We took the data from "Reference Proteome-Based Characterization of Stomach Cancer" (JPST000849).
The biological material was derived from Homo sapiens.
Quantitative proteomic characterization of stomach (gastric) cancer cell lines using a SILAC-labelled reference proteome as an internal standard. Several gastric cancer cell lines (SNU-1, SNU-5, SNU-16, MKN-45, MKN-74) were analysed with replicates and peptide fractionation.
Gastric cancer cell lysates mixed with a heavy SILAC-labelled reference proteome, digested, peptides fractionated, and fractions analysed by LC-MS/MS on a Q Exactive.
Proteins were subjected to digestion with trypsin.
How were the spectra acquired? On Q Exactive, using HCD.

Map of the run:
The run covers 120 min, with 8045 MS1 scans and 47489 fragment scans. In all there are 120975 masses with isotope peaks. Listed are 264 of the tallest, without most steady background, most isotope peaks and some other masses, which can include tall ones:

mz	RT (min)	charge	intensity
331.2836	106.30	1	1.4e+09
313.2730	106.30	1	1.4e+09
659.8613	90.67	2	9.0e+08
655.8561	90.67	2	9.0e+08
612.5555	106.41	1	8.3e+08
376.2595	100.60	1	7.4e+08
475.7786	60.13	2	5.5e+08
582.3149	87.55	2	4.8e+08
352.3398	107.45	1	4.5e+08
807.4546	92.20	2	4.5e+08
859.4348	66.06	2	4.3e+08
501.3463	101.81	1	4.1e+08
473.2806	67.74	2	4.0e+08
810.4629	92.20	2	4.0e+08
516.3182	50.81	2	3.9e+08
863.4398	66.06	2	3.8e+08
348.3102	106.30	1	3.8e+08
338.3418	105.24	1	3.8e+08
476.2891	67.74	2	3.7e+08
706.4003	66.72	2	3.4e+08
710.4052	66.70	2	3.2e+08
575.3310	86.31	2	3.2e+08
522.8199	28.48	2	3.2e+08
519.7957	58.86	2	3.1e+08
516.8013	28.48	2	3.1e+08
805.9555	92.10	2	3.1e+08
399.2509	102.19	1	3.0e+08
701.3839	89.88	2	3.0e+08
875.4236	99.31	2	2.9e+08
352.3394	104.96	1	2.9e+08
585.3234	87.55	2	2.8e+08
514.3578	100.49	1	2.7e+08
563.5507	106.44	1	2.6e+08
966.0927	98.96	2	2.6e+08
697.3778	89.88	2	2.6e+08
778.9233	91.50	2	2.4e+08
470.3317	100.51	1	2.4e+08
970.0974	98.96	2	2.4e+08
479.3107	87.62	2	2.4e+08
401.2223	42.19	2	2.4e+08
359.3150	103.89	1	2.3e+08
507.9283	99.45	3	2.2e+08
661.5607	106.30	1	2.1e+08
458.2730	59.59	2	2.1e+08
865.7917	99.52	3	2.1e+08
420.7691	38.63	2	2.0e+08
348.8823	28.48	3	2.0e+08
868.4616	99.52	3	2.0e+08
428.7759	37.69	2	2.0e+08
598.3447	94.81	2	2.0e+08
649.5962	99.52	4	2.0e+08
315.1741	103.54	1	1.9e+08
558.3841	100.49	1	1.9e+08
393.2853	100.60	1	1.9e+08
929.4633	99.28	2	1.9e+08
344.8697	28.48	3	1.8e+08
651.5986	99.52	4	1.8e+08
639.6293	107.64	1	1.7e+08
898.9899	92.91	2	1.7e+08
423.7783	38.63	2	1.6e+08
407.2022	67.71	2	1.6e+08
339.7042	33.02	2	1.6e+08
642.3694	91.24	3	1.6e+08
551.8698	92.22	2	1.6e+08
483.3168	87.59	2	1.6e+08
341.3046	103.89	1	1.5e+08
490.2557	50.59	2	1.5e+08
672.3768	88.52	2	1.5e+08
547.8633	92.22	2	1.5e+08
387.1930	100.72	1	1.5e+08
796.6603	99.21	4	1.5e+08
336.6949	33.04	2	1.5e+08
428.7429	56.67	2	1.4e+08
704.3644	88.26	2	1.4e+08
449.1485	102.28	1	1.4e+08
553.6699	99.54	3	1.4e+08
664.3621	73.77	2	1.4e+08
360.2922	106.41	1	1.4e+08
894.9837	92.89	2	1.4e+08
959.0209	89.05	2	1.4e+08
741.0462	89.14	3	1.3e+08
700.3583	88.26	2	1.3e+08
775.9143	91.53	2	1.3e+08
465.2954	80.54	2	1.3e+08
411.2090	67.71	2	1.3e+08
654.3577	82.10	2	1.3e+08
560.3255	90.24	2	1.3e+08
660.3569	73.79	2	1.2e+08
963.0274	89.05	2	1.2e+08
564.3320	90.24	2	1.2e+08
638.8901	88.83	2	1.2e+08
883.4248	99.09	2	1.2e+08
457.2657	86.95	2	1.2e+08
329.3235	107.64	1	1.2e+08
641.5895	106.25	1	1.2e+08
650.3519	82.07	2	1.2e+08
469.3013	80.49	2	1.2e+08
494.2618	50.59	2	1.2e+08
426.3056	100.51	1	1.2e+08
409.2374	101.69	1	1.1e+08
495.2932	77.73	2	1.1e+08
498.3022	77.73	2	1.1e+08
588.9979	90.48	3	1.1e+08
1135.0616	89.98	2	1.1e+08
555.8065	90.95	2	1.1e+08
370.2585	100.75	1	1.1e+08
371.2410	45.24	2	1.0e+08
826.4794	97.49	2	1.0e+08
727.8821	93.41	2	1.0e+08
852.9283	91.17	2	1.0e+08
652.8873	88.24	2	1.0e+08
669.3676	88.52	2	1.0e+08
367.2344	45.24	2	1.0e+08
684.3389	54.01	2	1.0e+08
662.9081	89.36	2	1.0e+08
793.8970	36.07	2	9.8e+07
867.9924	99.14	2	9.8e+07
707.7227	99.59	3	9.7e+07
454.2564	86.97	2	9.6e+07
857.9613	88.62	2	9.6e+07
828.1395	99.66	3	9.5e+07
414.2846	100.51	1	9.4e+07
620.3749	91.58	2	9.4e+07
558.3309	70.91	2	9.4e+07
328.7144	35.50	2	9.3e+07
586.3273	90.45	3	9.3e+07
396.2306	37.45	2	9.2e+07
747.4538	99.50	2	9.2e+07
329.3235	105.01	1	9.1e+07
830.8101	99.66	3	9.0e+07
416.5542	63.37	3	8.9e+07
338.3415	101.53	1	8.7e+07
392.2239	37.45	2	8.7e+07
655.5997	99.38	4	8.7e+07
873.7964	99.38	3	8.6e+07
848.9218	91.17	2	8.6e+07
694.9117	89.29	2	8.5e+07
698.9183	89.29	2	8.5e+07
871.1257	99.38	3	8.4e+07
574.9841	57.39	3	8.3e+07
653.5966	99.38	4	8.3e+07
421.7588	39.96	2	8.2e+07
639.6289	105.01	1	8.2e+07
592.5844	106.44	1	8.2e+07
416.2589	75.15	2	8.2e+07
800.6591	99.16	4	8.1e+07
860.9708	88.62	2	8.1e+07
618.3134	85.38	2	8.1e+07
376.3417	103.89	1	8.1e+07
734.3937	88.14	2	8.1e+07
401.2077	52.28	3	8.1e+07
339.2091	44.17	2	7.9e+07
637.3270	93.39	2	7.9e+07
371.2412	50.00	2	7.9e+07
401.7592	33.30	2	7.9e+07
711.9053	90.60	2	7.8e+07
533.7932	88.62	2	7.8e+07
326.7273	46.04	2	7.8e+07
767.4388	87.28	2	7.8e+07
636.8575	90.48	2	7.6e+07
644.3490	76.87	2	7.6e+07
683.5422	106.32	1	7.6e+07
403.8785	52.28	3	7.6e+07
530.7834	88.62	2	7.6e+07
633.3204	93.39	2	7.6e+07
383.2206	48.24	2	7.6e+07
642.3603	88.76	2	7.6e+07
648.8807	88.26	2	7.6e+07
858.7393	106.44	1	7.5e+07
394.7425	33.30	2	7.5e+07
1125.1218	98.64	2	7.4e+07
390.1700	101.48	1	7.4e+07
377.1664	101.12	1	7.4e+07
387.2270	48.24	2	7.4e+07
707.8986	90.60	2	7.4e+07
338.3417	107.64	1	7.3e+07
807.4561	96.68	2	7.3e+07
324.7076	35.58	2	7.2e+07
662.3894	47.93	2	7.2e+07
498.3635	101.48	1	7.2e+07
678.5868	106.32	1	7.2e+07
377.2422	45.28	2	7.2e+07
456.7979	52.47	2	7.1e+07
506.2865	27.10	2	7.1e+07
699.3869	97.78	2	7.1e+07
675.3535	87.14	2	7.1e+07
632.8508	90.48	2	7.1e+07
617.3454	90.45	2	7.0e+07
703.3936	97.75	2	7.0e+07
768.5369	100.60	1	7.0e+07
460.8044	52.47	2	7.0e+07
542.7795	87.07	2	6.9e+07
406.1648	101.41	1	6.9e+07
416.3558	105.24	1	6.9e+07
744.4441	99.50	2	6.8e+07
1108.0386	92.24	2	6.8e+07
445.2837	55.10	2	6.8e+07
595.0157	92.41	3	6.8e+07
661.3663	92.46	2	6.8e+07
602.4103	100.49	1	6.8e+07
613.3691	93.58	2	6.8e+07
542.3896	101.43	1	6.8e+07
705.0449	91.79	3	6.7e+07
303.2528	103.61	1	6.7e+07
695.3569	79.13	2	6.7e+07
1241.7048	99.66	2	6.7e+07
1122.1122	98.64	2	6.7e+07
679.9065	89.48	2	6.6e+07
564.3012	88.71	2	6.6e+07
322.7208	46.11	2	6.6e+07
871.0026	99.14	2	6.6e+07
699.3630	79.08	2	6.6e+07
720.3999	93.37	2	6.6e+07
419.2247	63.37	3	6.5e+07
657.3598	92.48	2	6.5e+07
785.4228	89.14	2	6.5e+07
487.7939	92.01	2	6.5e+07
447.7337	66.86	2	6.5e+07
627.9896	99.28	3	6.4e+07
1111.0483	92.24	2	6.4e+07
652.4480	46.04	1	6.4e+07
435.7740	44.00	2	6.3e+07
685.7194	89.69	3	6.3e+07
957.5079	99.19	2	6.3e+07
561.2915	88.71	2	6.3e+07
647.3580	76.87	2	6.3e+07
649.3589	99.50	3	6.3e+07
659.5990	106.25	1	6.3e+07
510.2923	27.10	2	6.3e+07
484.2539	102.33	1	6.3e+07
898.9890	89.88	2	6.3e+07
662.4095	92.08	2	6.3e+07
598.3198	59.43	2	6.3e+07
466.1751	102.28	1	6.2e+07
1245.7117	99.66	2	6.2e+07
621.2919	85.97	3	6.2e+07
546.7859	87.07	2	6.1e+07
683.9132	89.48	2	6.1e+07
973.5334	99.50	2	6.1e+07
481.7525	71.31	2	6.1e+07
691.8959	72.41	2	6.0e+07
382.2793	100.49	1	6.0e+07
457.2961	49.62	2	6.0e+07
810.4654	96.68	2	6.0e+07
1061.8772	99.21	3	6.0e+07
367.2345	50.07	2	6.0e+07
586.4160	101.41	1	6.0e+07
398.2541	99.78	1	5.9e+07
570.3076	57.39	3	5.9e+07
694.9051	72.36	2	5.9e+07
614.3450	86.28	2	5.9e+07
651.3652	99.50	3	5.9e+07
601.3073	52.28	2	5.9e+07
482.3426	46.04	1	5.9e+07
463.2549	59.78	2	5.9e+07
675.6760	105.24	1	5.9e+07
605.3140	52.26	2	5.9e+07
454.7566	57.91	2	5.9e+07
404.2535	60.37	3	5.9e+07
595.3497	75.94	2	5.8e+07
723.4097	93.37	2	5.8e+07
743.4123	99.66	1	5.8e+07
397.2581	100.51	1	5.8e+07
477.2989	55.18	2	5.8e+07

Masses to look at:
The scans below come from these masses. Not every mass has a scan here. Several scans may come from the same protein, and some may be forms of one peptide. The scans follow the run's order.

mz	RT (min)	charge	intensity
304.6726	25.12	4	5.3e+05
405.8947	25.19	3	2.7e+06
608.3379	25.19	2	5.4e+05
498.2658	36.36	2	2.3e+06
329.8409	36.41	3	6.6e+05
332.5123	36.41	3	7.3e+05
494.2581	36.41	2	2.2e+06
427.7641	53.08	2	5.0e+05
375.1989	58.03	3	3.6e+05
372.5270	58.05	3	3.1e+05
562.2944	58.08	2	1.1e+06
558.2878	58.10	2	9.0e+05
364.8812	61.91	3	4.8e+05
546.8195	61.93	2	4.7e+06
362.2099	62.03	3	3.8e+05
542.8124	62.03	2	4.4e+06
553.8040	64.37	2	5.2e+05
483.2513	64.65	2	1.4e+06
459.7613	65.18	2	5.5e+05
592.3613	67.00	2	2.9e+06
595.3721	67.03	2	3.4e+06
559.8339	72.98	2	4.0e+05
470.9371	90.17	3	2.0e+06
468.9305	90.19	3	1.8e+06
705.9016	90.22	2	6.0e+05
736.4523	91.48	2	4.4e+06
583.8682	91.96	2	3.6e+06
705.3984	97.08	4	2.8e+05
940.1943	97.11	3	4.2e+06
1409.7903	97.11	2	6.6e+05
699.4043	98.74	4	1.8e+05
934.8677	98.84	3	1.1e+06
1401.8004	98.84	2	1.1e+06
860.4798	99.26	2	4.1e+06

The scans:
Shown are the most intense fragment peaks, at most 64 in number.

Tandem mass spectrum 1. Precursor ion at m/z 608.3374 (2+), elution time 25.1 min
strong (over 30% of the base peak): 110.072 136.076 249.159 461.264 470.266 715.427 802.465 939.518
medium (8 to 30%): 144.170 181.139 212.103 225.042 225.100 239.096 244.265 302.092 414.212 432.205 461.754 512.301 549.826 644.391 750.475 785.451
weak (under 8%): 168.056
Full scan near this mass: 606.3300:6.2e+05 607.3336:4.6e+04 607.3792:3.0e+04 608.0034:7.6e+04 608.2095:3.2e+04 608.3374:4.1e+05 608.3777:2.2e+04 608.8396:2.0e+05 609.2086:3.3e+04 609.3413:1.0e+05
Possible sequences:
1) YIHSANVLHR[Label:13C(6)] (secure, 99%)
From: Mitogen-activated protein kinase 1 (MAPK1, P28482) (or a close relative)
Annotated peaks: y1 = 181.139, y5 = 644.391, y6 = 715.427, y7 = 802.465, y8 = 939.518, y8++ = 470.266, b3 = 414.212, y8-NH3++ = 461.754, a2 = 249.159, H immonium = 110.072, Y immonium = 136.076

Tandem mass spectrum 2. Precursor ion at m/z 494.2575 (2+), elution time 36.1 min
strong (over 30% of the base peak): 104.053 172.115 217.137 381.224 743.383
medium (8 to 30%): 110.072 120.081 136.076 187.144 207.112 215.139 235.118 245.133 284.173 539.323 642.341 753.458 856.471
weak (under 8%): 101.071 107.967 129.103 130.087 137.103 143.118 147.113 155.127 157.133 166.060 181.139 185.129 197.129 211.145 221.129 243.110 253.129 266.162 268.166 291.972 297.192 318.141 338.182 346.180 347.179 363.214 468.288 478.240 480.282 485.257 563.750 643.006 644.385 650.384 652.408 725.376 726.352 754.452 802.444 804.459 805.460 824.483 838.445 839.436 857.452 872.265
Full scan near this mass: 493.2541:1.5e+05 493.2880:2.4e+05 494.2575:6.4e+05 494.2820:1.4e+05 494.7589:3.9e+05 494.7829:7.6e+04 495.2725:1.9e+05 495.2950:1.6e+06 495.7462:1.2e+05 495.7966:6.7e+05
Possible sequences:
1) MLTFNPHK (secure, 99%)
From: Mitogen-activated protein kinase 1 (MAPK1, P28482) (or a close relative)
Annotated peaks: y1 = 147.113, y2 = 284.173, y3 = 381.224, y5 = 642.341, y6 = 743.383, y7 = 856.471, b2 = 245.133, b3 = 346.180, y1-H2O = 129.103, y1-NH3 = 130.087, y2-H2O = 266.162, y3-H2O = 363.214, y4-NH3 = 478.240, y6-H2O = 725.376, y6-NH3 = 726.352, y7-NH3 = 839.436, a2 = 217.137, prec-H2O++ = 485.257, int LT-CO = 187.144, int LT-H2O = 197.129, int LT = 215.139, int PH = 235.118, M immonium = 104.053, H immonium = 110.072, F immonium = 120.081

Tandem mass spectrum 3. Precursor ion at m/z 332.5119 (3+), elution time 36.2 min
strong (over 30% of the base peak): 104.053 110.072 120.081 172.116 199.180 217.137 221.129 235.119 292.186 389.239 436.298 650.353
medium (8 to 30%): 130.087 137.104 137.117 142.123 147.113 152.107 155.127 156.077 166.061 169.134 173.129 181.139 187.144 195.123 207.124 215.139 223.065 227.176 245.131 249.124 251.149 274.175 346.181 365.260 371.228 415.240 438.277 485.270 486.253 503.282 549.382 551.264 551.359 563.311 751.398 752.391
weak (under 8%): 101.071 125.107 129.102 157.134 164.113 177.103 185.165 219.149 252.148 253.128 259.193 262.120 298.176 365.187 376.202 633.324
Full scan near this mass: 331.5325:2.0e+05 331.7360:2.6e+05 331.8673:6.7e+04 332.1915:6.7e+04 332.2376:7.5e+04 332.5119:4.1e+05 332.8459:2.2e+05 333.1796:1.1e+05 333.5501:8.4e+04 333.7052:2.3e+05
Against scan 2, the neutral mass is about 8.01 Da heavier. Recurring here: that scan's b2 and b3. Moved by the same mass: that scan's y1 to 155.127, y2 to 292.186, y3 to 389.239, y5 to 650.353, y6 to 751.398.
Possible sequences:
1) MLTFNPHK[Label:13C(6)15N(2)] (secure, 99%)
From: Mitogen-activated protein kinase 1 (MAPK1, P28482) (or a close relative)
Annotated peaks: y1 = 155.127, y2 = 292.186, y3 = 389.239, y3++ = 195.123, y4 = 503.282, y4++ = 252.148, y5 = 650.353, y6 = 751.398, y6++ = 376.202, b2 = 245.131, b3 = 346.181, y1-H2O = 137.117, y2-H2O = 274.175, y3-H2O = 371.228, y4-H2O = 485.270, y4-NH3 = 486.253, y5-NH3 = 633.324, a2 = 217.137, int LT-CO = 187.144, int PH-CO = 207.124, int LT = 215.139, int TF-CO = 221.129, int PH = 235.119, int TF = 249.124, int FN = 262.120, M immonium = 104.053, H immonium = 110.072, F immonium = 120.081

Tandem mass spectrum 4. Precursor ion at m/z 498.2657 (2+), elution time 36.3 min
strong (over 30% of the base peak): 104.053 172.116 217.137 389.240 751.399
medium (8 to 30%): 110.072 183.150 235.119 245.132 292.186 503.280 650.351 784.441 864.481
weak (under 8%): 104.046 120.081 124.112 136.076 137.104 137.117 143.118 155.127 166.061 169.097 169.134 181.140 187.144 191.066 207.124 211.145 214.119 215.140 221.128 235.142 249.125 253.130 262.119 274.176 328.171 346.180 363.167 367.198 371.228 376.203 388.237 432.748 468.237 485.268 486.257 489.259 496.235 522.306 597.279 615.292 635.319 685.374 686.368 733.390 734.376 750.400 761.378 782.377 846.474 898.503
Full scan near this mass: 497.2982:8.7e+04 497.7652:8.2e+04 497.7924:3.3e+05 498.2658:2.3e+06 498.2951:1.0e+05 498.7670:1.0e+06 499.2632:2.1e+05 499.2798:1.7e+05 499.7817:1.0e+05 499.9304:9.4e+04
Same neutral mass as scan 3, at another charge and at about the same time. The peaks in common include scan 3's b3, y1, y2, y3, y4, y5, y6 and y6++.
Possible sequences:
1) MLTFNPHK[Label:13C(6)15N(2)] (secure, 99%)
From: Mitogen-activated protein kinase 1 (MAPK1, P28482) (or a close relative)
Annotated peaks: y1 = 155.127, y2 = 292.186, y3 = 389.240, y4 = 503.280, y5 = 650.351, y6 = 751.399, y6++ = 376.203, y7 = 864.481, y7++ = 432.748, b2 = 245.132, b3 = 346.180, y1-H2O = 137.117, y2-H2O = 274.176, y3-H2O = 371.228, y4-NH3 = 486.257, y6-H2O = 733.390, y6-NH3 = 734.376, y6-H2O++ = 367.198, y7-H2O = 846.474, b3-H2O = 328.171, a2 = 217.137, prec-H2O++ = 489.259, int LT-CO = 187.144, int PH-CO = 207.124, int LT = 215.140, int TF-CO = 221.128, int PH = 235.119, int TF = 249.125, int FN = 262.119, int TFN = 363.167, int FNPH = 496.235, M immonium = 104.053, H immonium = 110.072, F immonium = 120.081

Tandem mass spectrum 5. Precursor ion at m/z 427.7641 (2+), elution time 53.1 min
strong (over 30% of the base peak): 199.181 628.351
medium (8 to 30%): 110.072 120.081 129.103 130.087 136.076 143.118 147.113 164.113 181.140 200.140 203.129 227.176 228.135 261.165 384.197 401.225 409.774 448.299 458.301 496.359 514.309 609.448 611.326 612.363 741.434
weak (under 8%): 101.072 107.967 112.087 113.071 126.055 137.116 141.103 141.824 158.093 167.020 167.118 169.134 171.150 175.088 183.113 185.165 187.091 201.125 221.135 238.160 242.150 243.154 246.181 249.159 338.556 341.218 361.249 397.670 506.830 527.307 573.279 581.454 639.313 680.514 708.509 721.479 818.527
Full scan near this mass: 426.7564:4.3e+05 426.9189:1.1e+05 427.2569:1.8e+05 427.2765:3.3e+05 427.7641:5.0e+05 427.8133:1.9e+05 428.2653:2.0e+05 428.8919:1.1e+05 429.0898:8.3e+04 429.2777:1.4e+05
Possible sequences:
1) LLNIYGR[Label:13C(6)] (secure, 99%)
From: Unconventional myosin-Id (MYO1D, O94832)
Annotated peaks: y1 = 181.140, y2 = 238.160, y3 = 401.225, y4 = 514.309, y5 = 628.351, y6 = 741.434, b2 = 227.176, b3 = 341.218, y1-NH3 = 164.113, y2-NH3 = 221.135, y3-NH3 = 384.197, y5-NH3 = 611.326, a2 = 199.181, int LN-CO = 200.140, int LN = 228.135, Y immonium = 136.076

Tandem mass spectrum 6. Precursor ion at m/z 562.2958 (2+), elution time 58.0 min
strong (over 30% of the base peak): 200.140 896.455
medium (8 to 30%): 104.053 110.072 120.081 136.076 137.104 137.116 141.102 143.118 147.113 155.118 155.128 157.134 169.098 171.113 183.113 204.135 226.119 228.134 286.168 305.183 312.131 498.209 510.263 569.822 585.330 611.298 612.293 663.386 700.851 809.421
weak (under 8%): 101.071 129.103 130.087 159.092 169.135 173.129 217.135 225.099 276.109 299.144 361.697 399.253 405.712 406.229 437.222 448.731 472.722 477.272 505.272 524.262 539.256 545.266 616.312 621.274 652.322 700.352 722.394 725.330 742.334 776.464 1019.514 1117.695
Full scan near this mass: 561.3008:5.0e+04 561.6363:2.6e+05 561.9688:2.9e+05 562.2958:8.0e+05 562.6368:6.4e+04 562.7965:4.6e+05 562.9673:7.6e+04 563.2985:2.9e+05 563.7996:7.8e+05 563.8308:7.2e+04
Possible sequences:
1) NLSSHWLMK[Label:13C(6)15N(2)] (secure, 99%)
From: Thymocyte nuclear protein 1 (THYN1, Q9P016)
Annotated peaks: y1 = 155.128, y2 = 286.168, y3 = 399.253, y4 = 585.330, y5 = 722.394, y5++ = 361.697, y6 = 809.421, y7 = 896.455, y7++ = 448.731, y8++ = 505.272, b2 = 228.134, b5 = 539.256, b6 = 725.330, y1-H2O = 137.116, a2 = 200.140, int SH = 225.099, int SSH = 312.131, int SSHW = 498.209, int SHWL = 524.262, M immonium = 104.053, H immonium = 110.072, W immonium = 159.092

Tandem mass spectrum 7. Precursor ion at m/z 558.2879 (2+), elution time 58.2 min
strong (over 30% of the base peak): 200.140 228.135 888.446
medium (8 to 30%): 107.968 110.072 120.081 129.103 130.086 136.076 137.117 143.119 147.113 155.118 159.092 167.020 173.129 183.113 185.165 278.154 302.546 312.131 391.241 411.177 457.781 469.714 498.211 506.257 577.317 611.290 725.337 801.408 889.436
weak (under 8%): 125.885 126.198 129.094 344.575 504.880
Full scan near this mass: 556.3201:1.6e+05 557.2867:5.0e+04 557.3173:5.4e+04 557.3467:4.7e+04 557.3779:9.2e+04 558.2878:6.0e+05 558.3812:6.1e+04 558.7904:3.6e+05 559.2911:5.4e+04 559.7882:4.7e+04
Against scan 6, this peptide measures about 8.02 Da lighter. Recurring here: that scan's b2 and b6. Shifted by that mass: scan 6's y1 to 147.113, y2 to 278.154, y3 to 391.241, y4 to 577.317, y6 to 801.408.
Possible sequences:
1) NLSSHWLMK (secure, 99%)
From: Thymocyte nuclear protein 1 (THYN1, Q9P016)
Annotated peaks: y1 = 147.113, y2 = 278.154, y3 = 391.241, y4 = 577.317, y6 = 801.408, y7 = 888.446, b2 = 228.135, b6 = 725.337, y1-H2O = 129.103, y1-NH3 = 130.086, a2 = 200.140, int SSH = 312.131, int SHW = 411.177, int SSHW = 498.211, H immonium = 110.072, W immonium = 159.092

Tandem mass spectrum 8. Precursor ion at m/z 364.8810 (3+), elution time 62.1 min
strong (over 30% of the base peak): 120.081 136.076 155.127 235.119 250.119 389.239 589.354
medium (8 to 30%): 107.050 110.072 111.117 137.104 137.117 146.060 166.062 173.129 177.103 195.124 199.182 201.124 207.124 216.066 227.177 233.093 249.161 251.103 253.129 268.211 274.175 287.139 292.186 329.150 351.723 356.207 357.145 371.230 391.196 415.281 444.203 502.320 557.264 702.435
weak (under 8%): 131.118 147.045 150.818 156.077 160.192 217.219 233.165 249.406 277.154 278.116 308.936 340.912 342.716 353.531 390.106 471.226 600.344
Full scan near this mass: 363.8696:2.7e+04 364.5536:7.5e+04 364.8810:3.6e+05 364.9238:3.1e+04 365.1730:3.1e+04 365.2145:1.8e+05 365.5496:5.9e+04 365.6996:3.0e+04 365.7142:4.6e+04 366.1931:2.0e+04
Possible sequences:
1) NYLLSLPHK[Label:13C(6)15N(2)] (secure, 99%)
From: Mitogen-activated protein kinase 1 (MAPK1, P28482)
Annotated peaks: y1 = 155.127, y2 = 292.186, y3 = 389.239, y3++ = 195.124, y4 = 502.320, y5 = 589.354, y6 = 702.435, y6++ = 351.723, b2 = 278.116, b3 = 391.196, y1-H2O = 137.117, y2-H2O = 274.175, y3-H2O = 371.230, y6-H2O++ = 342.716, a2 = 250.119, H immonium = 110.072, Y immonium = 136.076

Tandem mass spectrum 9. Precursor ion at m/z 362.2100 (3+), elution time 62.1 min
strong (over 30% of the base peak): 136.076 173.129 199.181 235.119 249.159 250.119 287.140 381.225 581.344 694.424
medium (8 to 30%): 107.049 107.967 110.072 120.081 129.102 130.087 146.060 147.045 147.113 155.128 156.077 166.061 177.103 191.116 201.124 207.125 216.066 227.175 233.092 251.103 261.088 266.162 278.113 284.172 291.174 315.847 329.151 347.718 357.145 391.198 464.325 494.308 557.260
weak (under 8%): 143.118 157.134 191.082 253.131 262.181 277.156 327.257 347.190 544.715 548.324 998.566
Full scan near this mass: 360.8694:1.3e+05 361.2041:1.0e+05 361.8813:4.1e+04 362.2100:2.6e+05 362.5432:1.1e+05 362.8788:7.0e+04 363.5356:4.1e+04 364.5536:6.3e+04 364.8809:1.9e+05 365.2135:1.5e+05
Relative to scan 8, this peptide measures about 8.01 Da lighter. Shared peaks include scan 8's b2 and b3. Moved by the same mass, divided by the ion's charge: scan 8's y1 to 147.113, y2 to 284.172, y3 to 381.225, y3++ to 191.116, y4 to 494.308.
Possible sequences:
1) NYLLSLPHK (secure, 99%)
From: Mitogen-activated protein kinase 1 (MAPK1, P28482)
Annotated peaks: y1 = 147.113, y2 = 284.172, y3 = 381.225, y3++ = 191.116, y4 = 494.308, y5 = 581.344, y5++ = 291.174, y6 = 694.424, y6++ = 347.718, b2 = 278.113, b3 = 391.198, y1-H2O = 129.102, y1-NH3 = 130.087, y2-H2O = 266.162, b2-NH3 = 261.088, a2 = 250.119, int LS-CO = 173.129, int LL-CO = 199.181, int LS = 201.124, int PH-CO = 207.125, int LL = 227.175, int PH = 235.119, int YL-CO = 249.159, int YL = 277.156, H immonium = 110.072, Y immonium = 136.076

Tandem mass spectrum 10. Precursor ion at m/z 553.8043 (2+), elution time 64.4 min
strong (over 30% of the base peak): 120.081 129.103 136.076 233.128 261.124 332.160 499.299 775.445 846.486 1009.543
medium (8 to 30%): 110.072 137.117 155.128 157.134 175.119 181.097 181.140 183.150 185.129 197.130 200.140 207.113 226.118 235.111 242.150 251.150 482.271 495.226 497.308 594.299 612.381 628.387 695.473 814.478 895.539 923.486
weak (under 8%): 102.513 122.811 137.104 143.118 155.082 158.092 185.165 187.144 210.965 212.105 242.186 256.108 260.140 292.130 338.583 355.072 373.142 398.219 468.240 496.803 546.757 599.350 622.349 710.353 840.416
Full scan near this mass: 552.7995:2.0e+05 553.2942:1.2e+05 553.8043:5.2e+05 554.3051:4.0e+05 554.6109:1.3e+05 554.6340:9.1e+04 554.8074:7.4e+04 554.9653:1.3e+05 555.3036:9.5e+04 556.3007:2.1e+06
Possible sequences:
1) PYAYIPLNR (secure, 99%)
From: RRP12-like protein (RRP12, Q5JTH9)
Annotated peaks: y1 = 175.119, y4 = 499.299, y5 = 612.381, y6 = 775.445, y7 = 846.486, y8 = 1009.543, b2 = 261.124, b3 = 332.160, b4 = 495.226, y1-NH3 = 158.092, y4-NH3 = 482.271, a2 = 233.128, Y immonium = 136.076

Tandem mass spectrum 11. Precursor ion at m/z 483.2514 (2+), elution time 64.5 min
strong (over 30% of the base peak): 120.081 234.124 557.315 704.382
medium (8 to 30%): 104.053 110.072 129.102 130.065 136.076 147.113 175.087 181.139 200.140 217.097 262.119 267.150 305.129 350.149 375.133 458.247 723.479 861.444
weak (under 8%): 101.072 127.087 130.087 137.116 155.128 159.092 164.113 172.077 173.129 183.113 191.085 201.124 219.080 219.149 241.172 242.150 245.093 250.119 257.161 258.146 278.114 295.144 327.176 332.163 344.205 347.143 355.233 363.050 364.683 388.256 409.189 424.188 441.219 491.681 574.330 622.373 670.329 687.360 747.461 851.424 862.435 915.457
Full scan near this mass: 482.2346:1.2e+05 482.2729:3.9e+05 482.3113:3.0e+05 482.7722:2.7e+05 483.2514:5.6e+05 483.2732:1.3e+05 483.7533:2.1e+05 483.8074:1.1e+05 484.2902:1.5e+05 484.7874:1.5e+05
Possible sequences:
1) NFFVNYR[Label:13C(6)] (secure, 99%)
From: REST corepressor 1 (RCOR1, Q9UKL0) (or a close relative)
Annotated peaks: y1 = 181.139, y2 = 344.205, y3 = 458.247, y4 = 557.315, y5 = 704.382, b2 = 262.119, b3 = 409.189, y1-NH3 = 164.113, y2-NH3 = 327.176, y3-NH3 = 441.219, y5-NH3 = 687.360, b2-NH3 = 245.093, a2 = 234.124, int NY-CO = 250.119, int FF-CO = 267.150, int NY = 278.114, int FF = 295.144, F immonium = 120.081, Y immonium = 136.076

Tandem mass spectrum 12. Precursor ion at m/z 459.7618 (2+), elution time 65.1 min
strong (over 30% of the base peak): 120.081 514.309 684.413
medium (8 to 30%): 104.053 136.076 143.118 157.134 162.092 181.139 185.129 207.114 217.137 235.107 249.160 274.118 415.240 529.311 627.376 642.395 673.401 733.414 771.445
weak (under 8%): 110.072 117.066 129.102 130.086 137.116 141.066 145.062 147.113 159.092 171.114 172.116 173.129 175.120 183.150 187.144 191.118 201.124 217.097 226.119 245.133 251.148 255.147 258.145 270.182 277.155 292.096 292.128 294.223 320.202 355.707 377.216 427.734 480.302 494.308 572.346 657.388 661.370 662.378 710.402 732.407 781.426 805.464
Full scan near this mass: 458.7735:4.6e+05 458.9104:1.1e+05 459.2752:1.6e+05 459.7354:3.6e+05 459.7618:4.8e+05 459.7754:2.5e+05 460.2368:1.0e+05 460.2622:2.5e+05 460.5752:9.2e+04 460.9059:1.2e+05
Possible sequences:
1) FSGIVFSR[Label:13C(6)] (secure, 99%)
From: Acetoacetyl-CoA synthetase (AACS, Q86V21)
Annotated peaks: y1 = 181.139, y3 = 415.240, y4 = 514.309, y6 = 684.413, y7 = 771.445, b2 = 235.107, b3 = 292.128, y2-NH3 = 251.148, y7-H2O++ = 377.216, b2-H2O = 217.097, b3-H2O = 274.118, a2 = 207.114, int SG-CO = 117.066, int GI-CO = 143.118, int SG = 145.062, int GI = 171.114, int SGI = 258.145, int GIV = 270.182, F immonium = 120.081

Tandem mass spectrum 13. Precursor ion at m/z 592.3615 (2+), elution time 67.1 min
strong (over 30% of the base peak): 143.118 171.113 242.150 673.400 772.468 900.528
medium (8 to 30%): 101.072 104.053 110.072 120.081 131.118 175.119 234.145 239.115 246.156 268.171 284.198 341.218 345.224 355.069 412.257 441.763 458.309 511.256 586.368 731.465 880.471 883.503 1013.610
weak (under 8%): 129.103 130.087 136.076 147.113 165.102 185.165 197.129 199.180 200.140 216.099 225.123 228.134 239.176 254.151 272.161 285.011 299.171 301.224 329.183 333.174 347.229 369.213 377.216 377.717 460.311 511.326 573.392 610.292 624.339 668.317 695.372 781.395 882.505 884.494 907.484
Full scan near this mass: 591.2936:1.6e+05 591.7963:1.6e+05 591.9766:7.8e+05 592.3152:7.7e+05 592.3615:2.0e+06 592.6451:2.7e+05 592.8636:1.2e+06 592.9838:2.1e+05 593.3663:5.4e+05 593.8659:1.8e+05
Possible sequences:
1) AVIQVSQIVAR (secure, 99%)
From: L-xylulose reductase (DCXR, Q7Z4W1)
Annotated peaks: y1 = 175.119, y2 = 246.156, y3 = 345.224, y4 = 458.309, y5 = 586.368, y6 = 673.400, y7 = 772.468, y8 = 900.528, y9 = 1013.610, b2 = 171.113, b3 = 284.198, b4 = 412.257, b5 = 511.326, y8-NH3 = 883.503, y8-H2O++ = 441.763, a2 = 143.118, int QV-CO = 200.140, int SQ = 216.099, int QV = 228.134, int IQ = 242.150, int SQI = 329.183, int VIQ = 341.218, Q immonium = 101.072

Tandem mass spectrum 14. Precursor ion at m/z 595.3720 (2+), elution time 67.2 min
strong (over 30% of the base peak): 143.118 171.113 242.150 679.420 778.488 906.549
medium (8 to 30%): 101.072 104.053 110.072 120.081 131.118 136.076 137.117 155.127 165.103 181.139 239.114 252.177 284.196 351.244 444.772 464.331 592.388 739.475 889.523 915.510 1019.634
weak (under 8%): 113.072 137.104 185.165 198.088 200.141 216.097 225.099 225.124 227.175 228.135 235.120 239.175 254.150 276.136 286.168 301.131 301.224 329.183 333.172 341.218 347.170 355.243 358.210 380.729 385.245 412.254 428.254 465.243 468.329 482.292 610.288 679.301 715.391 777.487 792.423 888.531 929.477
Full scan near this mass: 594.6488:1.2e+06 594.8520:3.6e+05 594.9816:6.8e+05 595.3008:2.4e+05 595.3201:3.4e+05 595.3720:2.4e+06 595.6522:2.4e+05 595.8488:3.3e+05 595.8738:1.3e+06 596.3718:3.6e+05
Compared with scan 13, the neutral mass is about 6.02 Da heavier. Recurring here: that scan's b2, b3 and b4. Moved by the same mass: scan 13's y1 to 181.139, y2 to 252.177, y3 to 351.244, y4 to 464.331, y5 to 592.388.
Possible sequences:
1) AVIQVSQIVAR[Label:13C(6)] (secure, 99%)
From: L-xylulose reductase (DCXR, Q7Z4W1)
Annotated peaks: y1 = 181.139, y2 = 252.177, y3 = 351.244, y4 = 464.331, y5 = 592.388, y6 = 679.420, y7 = 778.488, y8 = 906.549, y9 = 1019.634, b2 = 171.113, b3 = 284.196, b4 = 412.254, y8-H2O = 888.531, y8-NH3 = 889.523, y8-H2O++ = 444.772, a2 = 143.118, int SQ-H2O = 198.088, int QV-CO = 200.141, int SQ = 216.097, int QV = 228.135, int IQ = 242.150, int SQI = 329.183, int VIQ = 341.218, int IQVS = 428.254, Q immonium = 101.072

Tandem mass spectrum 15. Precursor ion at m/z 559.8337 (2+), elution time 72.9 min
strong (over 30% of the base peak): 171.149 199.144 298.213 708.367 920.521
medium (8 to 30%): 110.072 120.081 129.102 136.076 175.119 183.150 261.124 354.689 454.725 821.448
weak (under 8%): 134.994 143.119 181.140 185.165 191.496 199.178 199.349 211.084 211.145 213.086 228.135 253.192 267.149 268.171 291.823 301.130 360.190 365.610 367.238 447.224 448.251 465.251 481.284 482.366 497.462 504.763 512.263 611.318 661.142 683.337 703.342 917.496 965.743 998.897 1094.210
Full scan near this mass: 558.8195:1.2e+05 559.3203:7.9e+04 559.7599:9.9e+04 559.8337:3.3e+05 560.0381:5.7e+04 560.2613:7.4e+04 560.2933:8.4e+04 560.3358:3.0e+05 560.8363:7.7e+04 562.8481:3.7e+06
Possible sequences:
1) VVVIPYVSSR (secure, 99%)
From: Acetoacetyl-CoA synthetase (AACS, Q86V21)
Annotated peaks: y1 = 175.119, y4 = 448.251, y5 = 611.318, y6 = 708.367, y6++ = 354.689, y7 = 821.448, y8 = 920.521, b2 = 199.144, b3 = 298.213, a2 = 171.149, int IP-CO = 183.150, int IP = 211.145, int PY = 261.124, int PYV = 360.190, int PYVS = 447.224, Y immonium = 136.076

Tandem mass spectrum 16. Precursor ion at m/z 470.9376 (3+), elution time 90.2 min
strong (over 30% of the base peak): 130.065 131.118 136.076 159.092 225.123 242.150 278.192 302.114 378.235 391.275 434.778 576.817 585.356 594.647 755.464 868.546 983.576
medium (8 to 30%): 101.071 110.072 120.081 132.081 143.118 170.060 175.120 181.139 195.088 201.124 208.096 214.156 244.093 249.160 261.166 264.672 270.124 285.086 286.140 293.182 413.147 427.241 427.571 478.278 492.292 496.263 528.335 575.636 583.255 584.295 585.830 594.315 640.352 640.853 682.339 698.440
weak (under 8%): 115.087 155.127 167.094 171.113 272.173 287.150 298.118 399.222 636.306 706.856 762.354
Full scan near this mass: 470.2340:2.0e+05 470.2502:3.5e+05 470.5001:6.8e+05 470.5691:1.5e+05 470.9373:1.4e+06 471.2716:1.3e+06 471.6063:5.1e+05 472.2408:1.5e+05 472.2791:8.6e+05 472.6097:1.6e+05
Possible sequences:
1) LQWDLGLGHLPR[Label:13C(6)] (secure, 99%)
From: RRP12-like protein (RRP12, Q5JTH9)
Annotated peaks: y1 = 181.139, y2 = 278.192, y3 = 391.275, y4 = 528.335, y4++ = 264.672, y5 = 585.356, y5++ = 293.182, y6 = 698.440, y7 = 755.464, y7++ = 378.235, y8 = 868.546, y8++ = 434.778, y9 = 983.576, y9++ = 492.292, b2 = 242.150, y2-NH3 = 261.166, y10-NH3++ = 576.817, y11-H2O++ = 640.352, b2-NH3 = 225.123, a2 = 214.156, int LG-CO = 143.118, int GH-CO = 167.094, int LG = 171.113, int GH = 195.088, int DLG = 286.140, int WD = 302.114, int DLGL = 399.222, Q immonium = 101.071, H immonium = 110.072, W immonium = 159.092

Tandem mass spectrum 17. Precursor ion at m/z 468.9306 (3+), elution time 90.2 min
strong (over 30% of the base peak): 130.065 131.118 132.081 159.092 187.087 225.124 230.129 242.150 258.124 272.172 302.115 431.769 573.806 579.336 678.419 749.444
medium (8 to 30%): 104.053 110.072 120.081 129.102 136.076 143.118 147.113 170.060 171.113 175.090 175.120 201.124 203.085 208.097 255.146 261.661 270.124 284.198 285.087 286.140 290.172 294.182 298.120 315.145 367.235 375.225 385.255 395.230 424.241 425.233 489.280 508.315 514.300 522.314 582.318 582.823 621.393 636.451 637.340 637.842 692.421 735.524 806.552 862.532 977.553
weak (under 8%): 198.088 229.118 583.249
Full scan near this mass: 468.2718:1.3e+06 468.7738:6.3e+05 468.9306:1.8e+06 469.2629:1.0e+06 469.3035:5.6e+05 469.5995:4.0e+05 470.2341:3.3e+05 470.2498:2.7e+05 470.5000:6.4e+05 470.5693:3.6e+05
Compared with scan 16, this peptide measures about 6.02 Da lighter. The peaks in common include scan 16's b2. Shifted by that mass, divided by the ion's charge: scan 16's y1 to 175.120, y2 to 272.172, y3 to 385.255, y4 to 522.314, y4++ to 261.661.
Possible sequences:
1) LQWDLGLGHLPR (secure, 99%)
From: RRP12-like protein (RRP12, Q5JTH9)
Annotated peaks: y1 = 175.120, y2 = 272.172, y3 = 385.255, y4 = 522.314, y4++ = 261.661, y5 = 579.336, y5++ = 290.172, y6 = 692.421, y7 = 749.444, y7++ = 375.225, y8 = 862.532, y8++ = 431.769, y9 = 977.553, y9++ = 489.280, y10++ = 582.318, b2 = 242.150, y2-NH3 = 255.146, y10-NH3++ = 573.806, y11-H2O++ = 637.340, y11-NH3++ = 637.842, b2-NH3 = 225.124, int LG-CO = 143.118, int LG = 171.113, int DL-CO = 201.124, int DL = 229.118, int LGL = 284.198, int DLG = 286.140, int WD = 302.115, int QW = 315.145, H immonium = 110.072, W immonium = 159.092, y10++ iso1 = 582.823

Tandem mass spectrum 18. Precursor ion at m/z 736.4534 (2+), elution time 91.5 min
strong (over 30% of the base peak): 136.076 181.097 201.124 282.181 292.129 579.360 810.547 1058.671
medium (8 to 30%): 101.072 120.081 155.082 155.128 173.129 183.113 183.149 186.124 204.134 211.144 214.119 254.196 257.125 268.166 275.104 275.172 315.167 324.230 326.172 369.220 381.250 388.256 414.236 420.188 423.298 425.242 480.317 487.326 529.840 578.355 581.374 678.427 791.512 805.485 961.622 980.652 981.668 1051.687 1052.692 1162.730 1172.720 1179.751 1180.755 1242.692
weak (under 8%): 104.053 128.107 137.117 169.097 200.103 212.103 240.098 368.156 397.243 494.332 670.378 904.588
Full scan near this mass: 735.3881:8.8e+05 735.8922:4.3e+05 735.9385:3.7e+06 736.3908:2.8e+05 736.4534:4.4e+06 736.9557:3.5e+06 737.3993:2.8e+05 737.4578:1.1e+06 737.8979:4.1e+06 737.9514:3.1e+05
Possible sequences:
1) VTVNPGLLVPLDVK[Label:13C(6)15N(2)] (secure, 99%)
From: Keratin, type II cytoskeletal 80 (KRT80, Q6KB66) (or a close relative), a common contaminant
Annotated peaks: y1 = 155.128, y2 = 254.196, y3 = 369.220, y5 = 579.360, y6 = 678.427, y7 = 791.512, y8 = 904.588, y9 = 961.622, y10 = 1058.671, y10++ = 529.840, y11 = 1172.720, b2 = 201.124, b4 = 414.236, y1-H2O = 137.117, b2-H2O = 183.113, b3-H2O = 282.181, a2 = 173.129, int PGL = 268.166, int TVN = 315.167, int PLD = 326.172, int PGLL = 381.250, int LLVP = 423.298, int VPLD = 425.242, int PGLLV = 480.317

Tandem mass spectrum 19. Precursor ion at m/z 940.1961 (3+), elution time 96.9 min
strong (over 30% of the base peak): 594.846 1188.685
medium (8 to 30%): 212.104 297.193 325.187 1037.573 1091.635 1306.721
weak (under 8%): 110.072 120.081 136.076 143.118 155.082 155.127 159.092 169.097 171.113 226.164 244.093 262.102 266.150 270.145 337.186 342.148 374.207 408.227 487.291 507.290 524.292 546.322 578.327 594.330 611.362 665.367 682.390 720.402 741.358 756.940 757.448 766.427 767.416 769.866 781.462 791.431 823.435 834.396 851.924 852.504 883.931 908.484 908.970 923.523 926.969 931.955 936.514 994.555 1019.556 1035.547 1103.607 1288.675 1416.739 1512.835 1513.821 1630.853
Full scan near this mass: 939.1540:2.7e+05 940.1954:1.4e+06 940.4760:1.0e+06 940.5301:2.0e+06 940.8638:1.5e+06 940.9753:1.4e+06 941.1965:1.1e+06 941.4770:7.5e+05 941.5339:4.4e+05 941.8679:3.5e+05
Possible sequences:
1) AVTPPM[Oxidation]PLLTPATPGGLPPAAAVAAAAATAK[Label:13C(6)15N(2)] (probable, 90%)
From: Poly(U)-binding-splicing factor PUF60 (PUF60, Q9UHX1)
Annotated peaks: y1 = 155.127, y2 = 226.164, y7 = 611.362, y8 = 682.390, y9 = 781.462, y10 = 852.504, y11 = 923.523, y13 = 1091.635, y13++ = 546.322, y14 = 1188.685, y14++ = 594.846, y18 = 1512.835, y18++ = 756.940, b2 = 171.113, b8 = 823.435, b9 = 936.514, b10 = 1037.573, b13 = 1306.721, y7-NH3 = 594.330, y8-NH3 = 665.367, b10-H2O = 1019.556, b13-H2O = 1288.675, a2 = 143.118, int PG = 155.082, int PA = 169.097, int PGG = 212.104, int PPA = 266.150, int TPA = 270.145, int PGGL = 325.187, int PPAA = 337.186, int PPM[Oxidation] = 342.148, int PPAAA = 408.227, int PPAAAV = 507.290, y18++ iso1 = 757.448

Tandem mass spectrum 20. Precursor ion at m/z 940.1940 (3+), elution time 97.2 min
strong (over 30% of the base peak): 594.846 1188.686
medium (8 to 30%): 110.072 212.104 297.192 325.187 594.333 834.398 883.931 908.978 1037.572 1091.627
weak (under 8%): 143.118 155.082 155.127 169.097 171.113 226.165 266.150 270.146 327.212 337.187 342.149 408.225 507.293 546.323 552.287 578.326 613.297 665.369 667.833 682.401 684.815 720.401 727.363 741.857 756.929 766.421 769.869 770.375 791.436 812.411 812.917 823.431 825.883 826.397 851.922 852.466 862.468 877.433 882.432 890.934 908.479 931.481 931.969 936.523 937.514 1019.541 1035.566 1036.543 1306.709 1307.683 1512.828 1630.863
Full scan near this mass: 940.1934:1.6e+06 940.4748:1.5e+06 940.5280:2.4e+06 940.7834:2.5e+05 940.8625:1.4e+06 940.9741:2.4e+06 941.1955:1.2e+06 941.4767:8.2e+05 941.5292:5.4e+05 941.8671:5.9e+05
Same precursor as scan 19 and at about the same time. Recurring here: scan 19's y1, y2, y8, y13, y13++, y14, y14++ and y18++.
Possible sequences:
1) AVTPPM[Oxidation]PLLTPATPGGLPPAAAVAAAAATAK[Label:13C(6)15N(2)] (probable, 90%)
From: Poly(U)-binding-splicing factor PUF60 (PUF60, Q9UHX1)
Annotated peaks: y1 = 155.127, y2 = 226.165, y3 = 327.212, y8 = 682.401, y13 = 1091.627, y13++ = 546.323, y14 = 1188.686, y14++ = 594.846, y18++ = 756.929, b2 = 171.113, b6 = 613.297, b8 = 823.431, b9 = 936.523, b10 = 1037.572, b13 = 1306.709, b17 = 1630.863, y7-NH3 = 594.333, y8-NH3 = 665.369, b10-H2O = 1019.541, a2 = 143.118, int PG = 155.082, int PA = 169.097, int PGG = 212.104, int PPA = 266.150, int TPA = 270.146, int PGGL = 325.187, int PPAA = 337.187, int PPM[Oxidation] = 342.149, int PPAAA = 408.225, int PPAAAV = 507.293, int PPM[Oxidation]PL = 552.287

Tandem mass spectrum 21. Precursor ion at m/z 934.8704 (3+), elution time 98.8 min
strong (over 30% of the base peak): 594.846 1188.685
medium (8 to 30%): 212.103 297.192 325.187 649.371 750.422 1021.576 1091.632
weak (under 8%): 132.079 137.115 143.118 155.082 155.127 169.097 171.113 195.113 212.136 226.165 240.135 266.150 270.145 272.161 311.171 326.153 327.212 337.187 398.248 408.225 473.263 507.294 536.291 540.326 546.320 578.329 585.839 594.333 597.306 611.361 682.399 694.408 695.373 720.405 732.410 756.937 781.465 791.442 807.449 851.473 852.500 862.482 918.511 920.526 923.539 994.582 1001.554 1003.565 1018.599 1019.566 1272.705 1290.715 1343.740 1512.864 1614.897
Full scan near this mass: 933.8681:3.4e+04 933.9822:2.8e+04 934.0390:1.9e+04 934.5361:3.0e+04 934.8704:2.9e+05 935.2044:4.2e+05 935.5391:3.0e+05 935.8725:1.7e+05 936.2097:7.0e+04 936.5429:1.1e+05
Against scan 20, the neutral mass is about 15.97 Da lighter. Recurring here: scan 20's y2, y3, y8, y13, y13++, y14, y14++ and y18++. Moved by the same mass: that scan's b8 to 807.449, b13 to 1290.715, b17 to 1614.897.
Possible sequences:
1) AVTPPMPLLTPATPGGLPPAAAVAAAAATAK[Label:13C(6)15N(2)] (probable, 90%)
From: Poly(U)-binding-splicing factor PUF60 (PUF60, Q9UHX1)
Annotated peaks: y1 = 155.127, y2 = 226.165, y3 = 327.212, y4 = 398.248, y6 = 540.326, y7 = 611.361, y8 = 682.399, y9 = 781.465, y10 = 852.500, y11 = 923.539, y12 = 994.582, y13 = 1091.632, y13++ = 546.320, y14 = 1188.685, y14++ = 594.846, y18 = 1512.864, y18++ = 756.937, b2 = 171.113, b3 = 272.161, b6 = 597.306, b8 = 807.449, b9 = 920.526, b10 = 1021.576, b13 = 1290.715, b17 = 1614.897, y1-H2O = 137.115, y7-NH3 = 594.333, y14-H2O++ = 585.839, b10-H2O = 1003.565, b13-H2O = 1272.705, a2 = 143.118, int PG = 155.082, int PA = 169.097, int PP = 195.113, int PGG = 212.103, int PAA = 240.135, int PPA = 266.150, int TPA = 270.145, int PAAA = 311.171, int PGGL = 325.187, int PPM = 326.153, int PPAA = 337.187, int PPAAA = 408.225, int PPAAAV = 507.294, int PPMPL = 536.291, int PPMPLL = 649.371

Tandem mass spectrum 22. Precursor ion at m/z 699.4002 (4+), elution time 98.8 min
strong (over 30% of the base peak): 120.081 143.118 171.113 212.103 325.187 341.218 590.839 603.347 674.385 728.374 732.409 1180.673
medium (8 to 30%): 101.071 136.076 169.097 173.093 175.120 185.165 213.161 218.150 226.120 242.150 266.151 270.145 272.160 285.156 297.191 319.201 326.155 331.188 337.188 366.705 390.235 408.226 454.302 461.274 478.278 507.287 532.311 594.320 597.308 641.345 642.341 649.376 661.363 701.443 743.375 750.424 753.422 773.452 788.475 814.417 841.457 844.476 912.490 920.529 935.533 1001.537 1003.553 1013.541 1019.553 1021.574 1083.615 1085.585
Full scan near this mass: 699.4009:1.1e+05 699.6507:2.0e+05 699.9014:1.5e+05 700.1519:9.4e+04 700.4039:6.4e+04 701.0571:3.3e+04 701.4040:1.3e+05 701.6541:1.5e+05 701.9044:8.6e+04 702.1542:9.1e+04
Relative to scan 21, the neutral mass is about 8.02 Da lighter. The peaks in common include that scan's b2, b3, b6, b9 and b10. Moved by the same mass: that scan's y2 to 218.150, y3 to 319.201, y4 to 390.235, y6 to 532.311, y7 to 603.347.
Possible sequences:
1) AVTPPMPLLTPATPGGLPPAAAVAAAAATAK (probable, 90%)
From: Poly(U)-binding-splicing factor PUF60 (PUF60, Q9UHX1)
Annotated peaks: y2 = 218.150, y3 = 319.201, y4 = 390.235, y5 = 461.274, y6 = 532.311, y7 = 603.347, y8 = 674.385, y9 = 773.452, y13 = 1083.615, y14 = 1180.673, y14++ = 590.839, b2 = 171.113, b3 = 272.160, b6 = 597.308, b9 = 920.529, b10 = 1021.574, a2 = 143.118, int PGG = 212.103, int AAV = 242.150, int PPA = 266.151, int TPA = 270.145, int AAAA = 285.156, int PGGL = 325.187, int PPM = 326.155, int PPAA = 337.188, int PPAAA = 408.226, int PPMPLL = 649.376

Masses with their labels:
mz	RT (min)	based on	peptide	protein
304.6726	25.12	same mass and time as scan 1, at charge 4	YIHSANVLHR[Label:13C(6)]	MAPK1 (or a close relative)
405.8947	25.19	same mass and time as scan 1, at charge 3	YIHSANVLHR[Label:13C(6)]	MAPK1 (or a close relative)
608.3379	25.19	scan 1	YIHSANVLHR[Label:13C(6)]	MAPK1 (or a close relative)
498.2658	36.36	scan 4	MLTFNPHK[Label:13C(6)15N(2)]	MAPK1 (or a close relative)
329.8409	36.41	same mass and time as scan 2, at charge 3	MLTFNPHK	MAPK1 (or a close relative)
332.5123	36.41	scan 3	MLTFNPHK[Label:13C(6)15N(2)]	MAPK1 (or a close relative)
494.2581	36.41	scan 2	MLTFNPHK	MAPK1 (or a close relative)
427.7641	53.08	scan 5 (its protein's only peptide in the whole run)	LLNIYGR[Label:13C(6)]	MYO1D (rests on one peptide)
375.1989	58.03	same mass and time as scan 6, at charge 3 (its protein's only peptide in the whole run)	NLSSHWLMK[Label:13C(6)15N(2)]	THYN1 (rests on one peptide)
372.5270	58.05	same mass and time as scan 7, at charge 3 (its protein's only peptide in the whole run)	NLSSHWLMK	THYN1 (rests on one peptide)
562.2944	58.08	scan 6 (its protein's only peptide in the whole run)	NLSSHWLMK[Label:13C(6)15N(2)]	THYN1 (rests on one peptide)
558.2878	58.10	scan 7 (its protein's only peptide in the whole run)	NLSSHWLMK	THYN1 (rests on one peptide)
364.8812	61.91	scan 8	NYLLSLPHK[Label:13C(6)15N(2)]	MAPK1
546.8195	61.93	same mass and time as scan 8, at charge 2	NYLLSLPHK[Label:13C(6)15N(2)]	MAPK1
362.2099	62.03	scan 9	NYLLSLPHK	MAPK1
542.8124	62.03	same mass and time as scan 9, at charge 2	NYLLSLPHK	MAPK1
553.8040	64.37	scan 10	PYAYIPLNR	RRP12
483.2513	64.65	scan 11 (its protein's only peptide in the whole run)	NFFVNYR[Label:13C(6)]	RCOR1 (or a close relative) (rests on one peptide)
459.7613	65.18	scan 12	FSGIVFSR[Label:13C(6)]	AACS
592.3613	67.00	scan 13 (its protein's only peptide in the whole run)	AVIQVSQIVAR	DCXR (rests on one peptide)
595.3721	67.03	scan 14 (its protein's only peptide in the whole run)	AVIQVSQIVAR[Label:13C(6)]	DCXR (rests on one peptide)
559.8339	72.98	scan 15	VVVIPYVSSR	AACS
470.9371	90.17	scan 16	LQWDLGLGHLPR[Label:13C(6)]	RRP12
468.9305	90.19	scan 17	LQWDLGLGHLPR	RRP12
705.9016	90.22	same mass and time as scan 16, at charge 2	LQWDLGLGHLPR[Label:13C(6)]	RRP12
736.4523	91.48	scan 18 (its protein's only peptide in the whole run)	VTVNPGLLVPLDVK[Label:13C(6)15N(2)]	KRT80 (or a close relative), a contaminant (rests on one peptide)
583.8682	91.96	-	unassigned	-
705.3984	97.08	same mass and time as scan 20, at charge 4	AVTPPM[Oxidation]PLLTPATPGGLPPAAAVAAAAATAK[Label:13C(6)15N(2)]	PUF60
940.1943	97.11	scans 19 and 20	AVTPPM[Oxidation]PLLTPATPGGLPPAAAVAAAAATAK[Label:13C(6)15N(2)]	PUF60
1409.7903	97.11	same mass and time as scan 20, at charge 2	AVTPPM[Oxidation]PLLTPATPGGLPPAAAVAAAAATAK[Label:13C(6)15N(2)]	PUF60
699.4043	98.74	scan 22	AVTPPMPLLTPATPGGLPPAAAVAAAAATAK	PUF60
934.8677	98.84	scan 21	AVTPPMPLLTPATPGGLPPAAAVAAAAATAK[Label:13C(6)15N(2)]	PUF60
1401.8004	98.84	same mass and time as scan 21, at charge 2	AVTPPMPLLTPATPGGLPPAAAVAAAAATAK[Label:13C(6)15N(2)]	PUF60
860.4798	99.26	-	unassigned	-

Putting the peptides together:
- Scans 1, 2, 3, 4, 8 and 9: 3 peptides of Mitogen-activated protein kinase 1 (MAPK1, P28482). These scans cover residues 139-148, 262-270 and 293-300 of its 360 residues. 2 of the peptides could also come from a close relative.
- Scans 10, 16 and 17: 2 peptides of RRP12-like protein (RRP12, Q5JTH9). These scans cover residues 404-415 and 1250-1258 of its 1297 residues.
- Scans 12 and 15: 2 peptides of Acetoacetyl-CoA synthetase (AACS, Q86V21). These scans cover residues 68-75 and 236-245 of its 672 residues.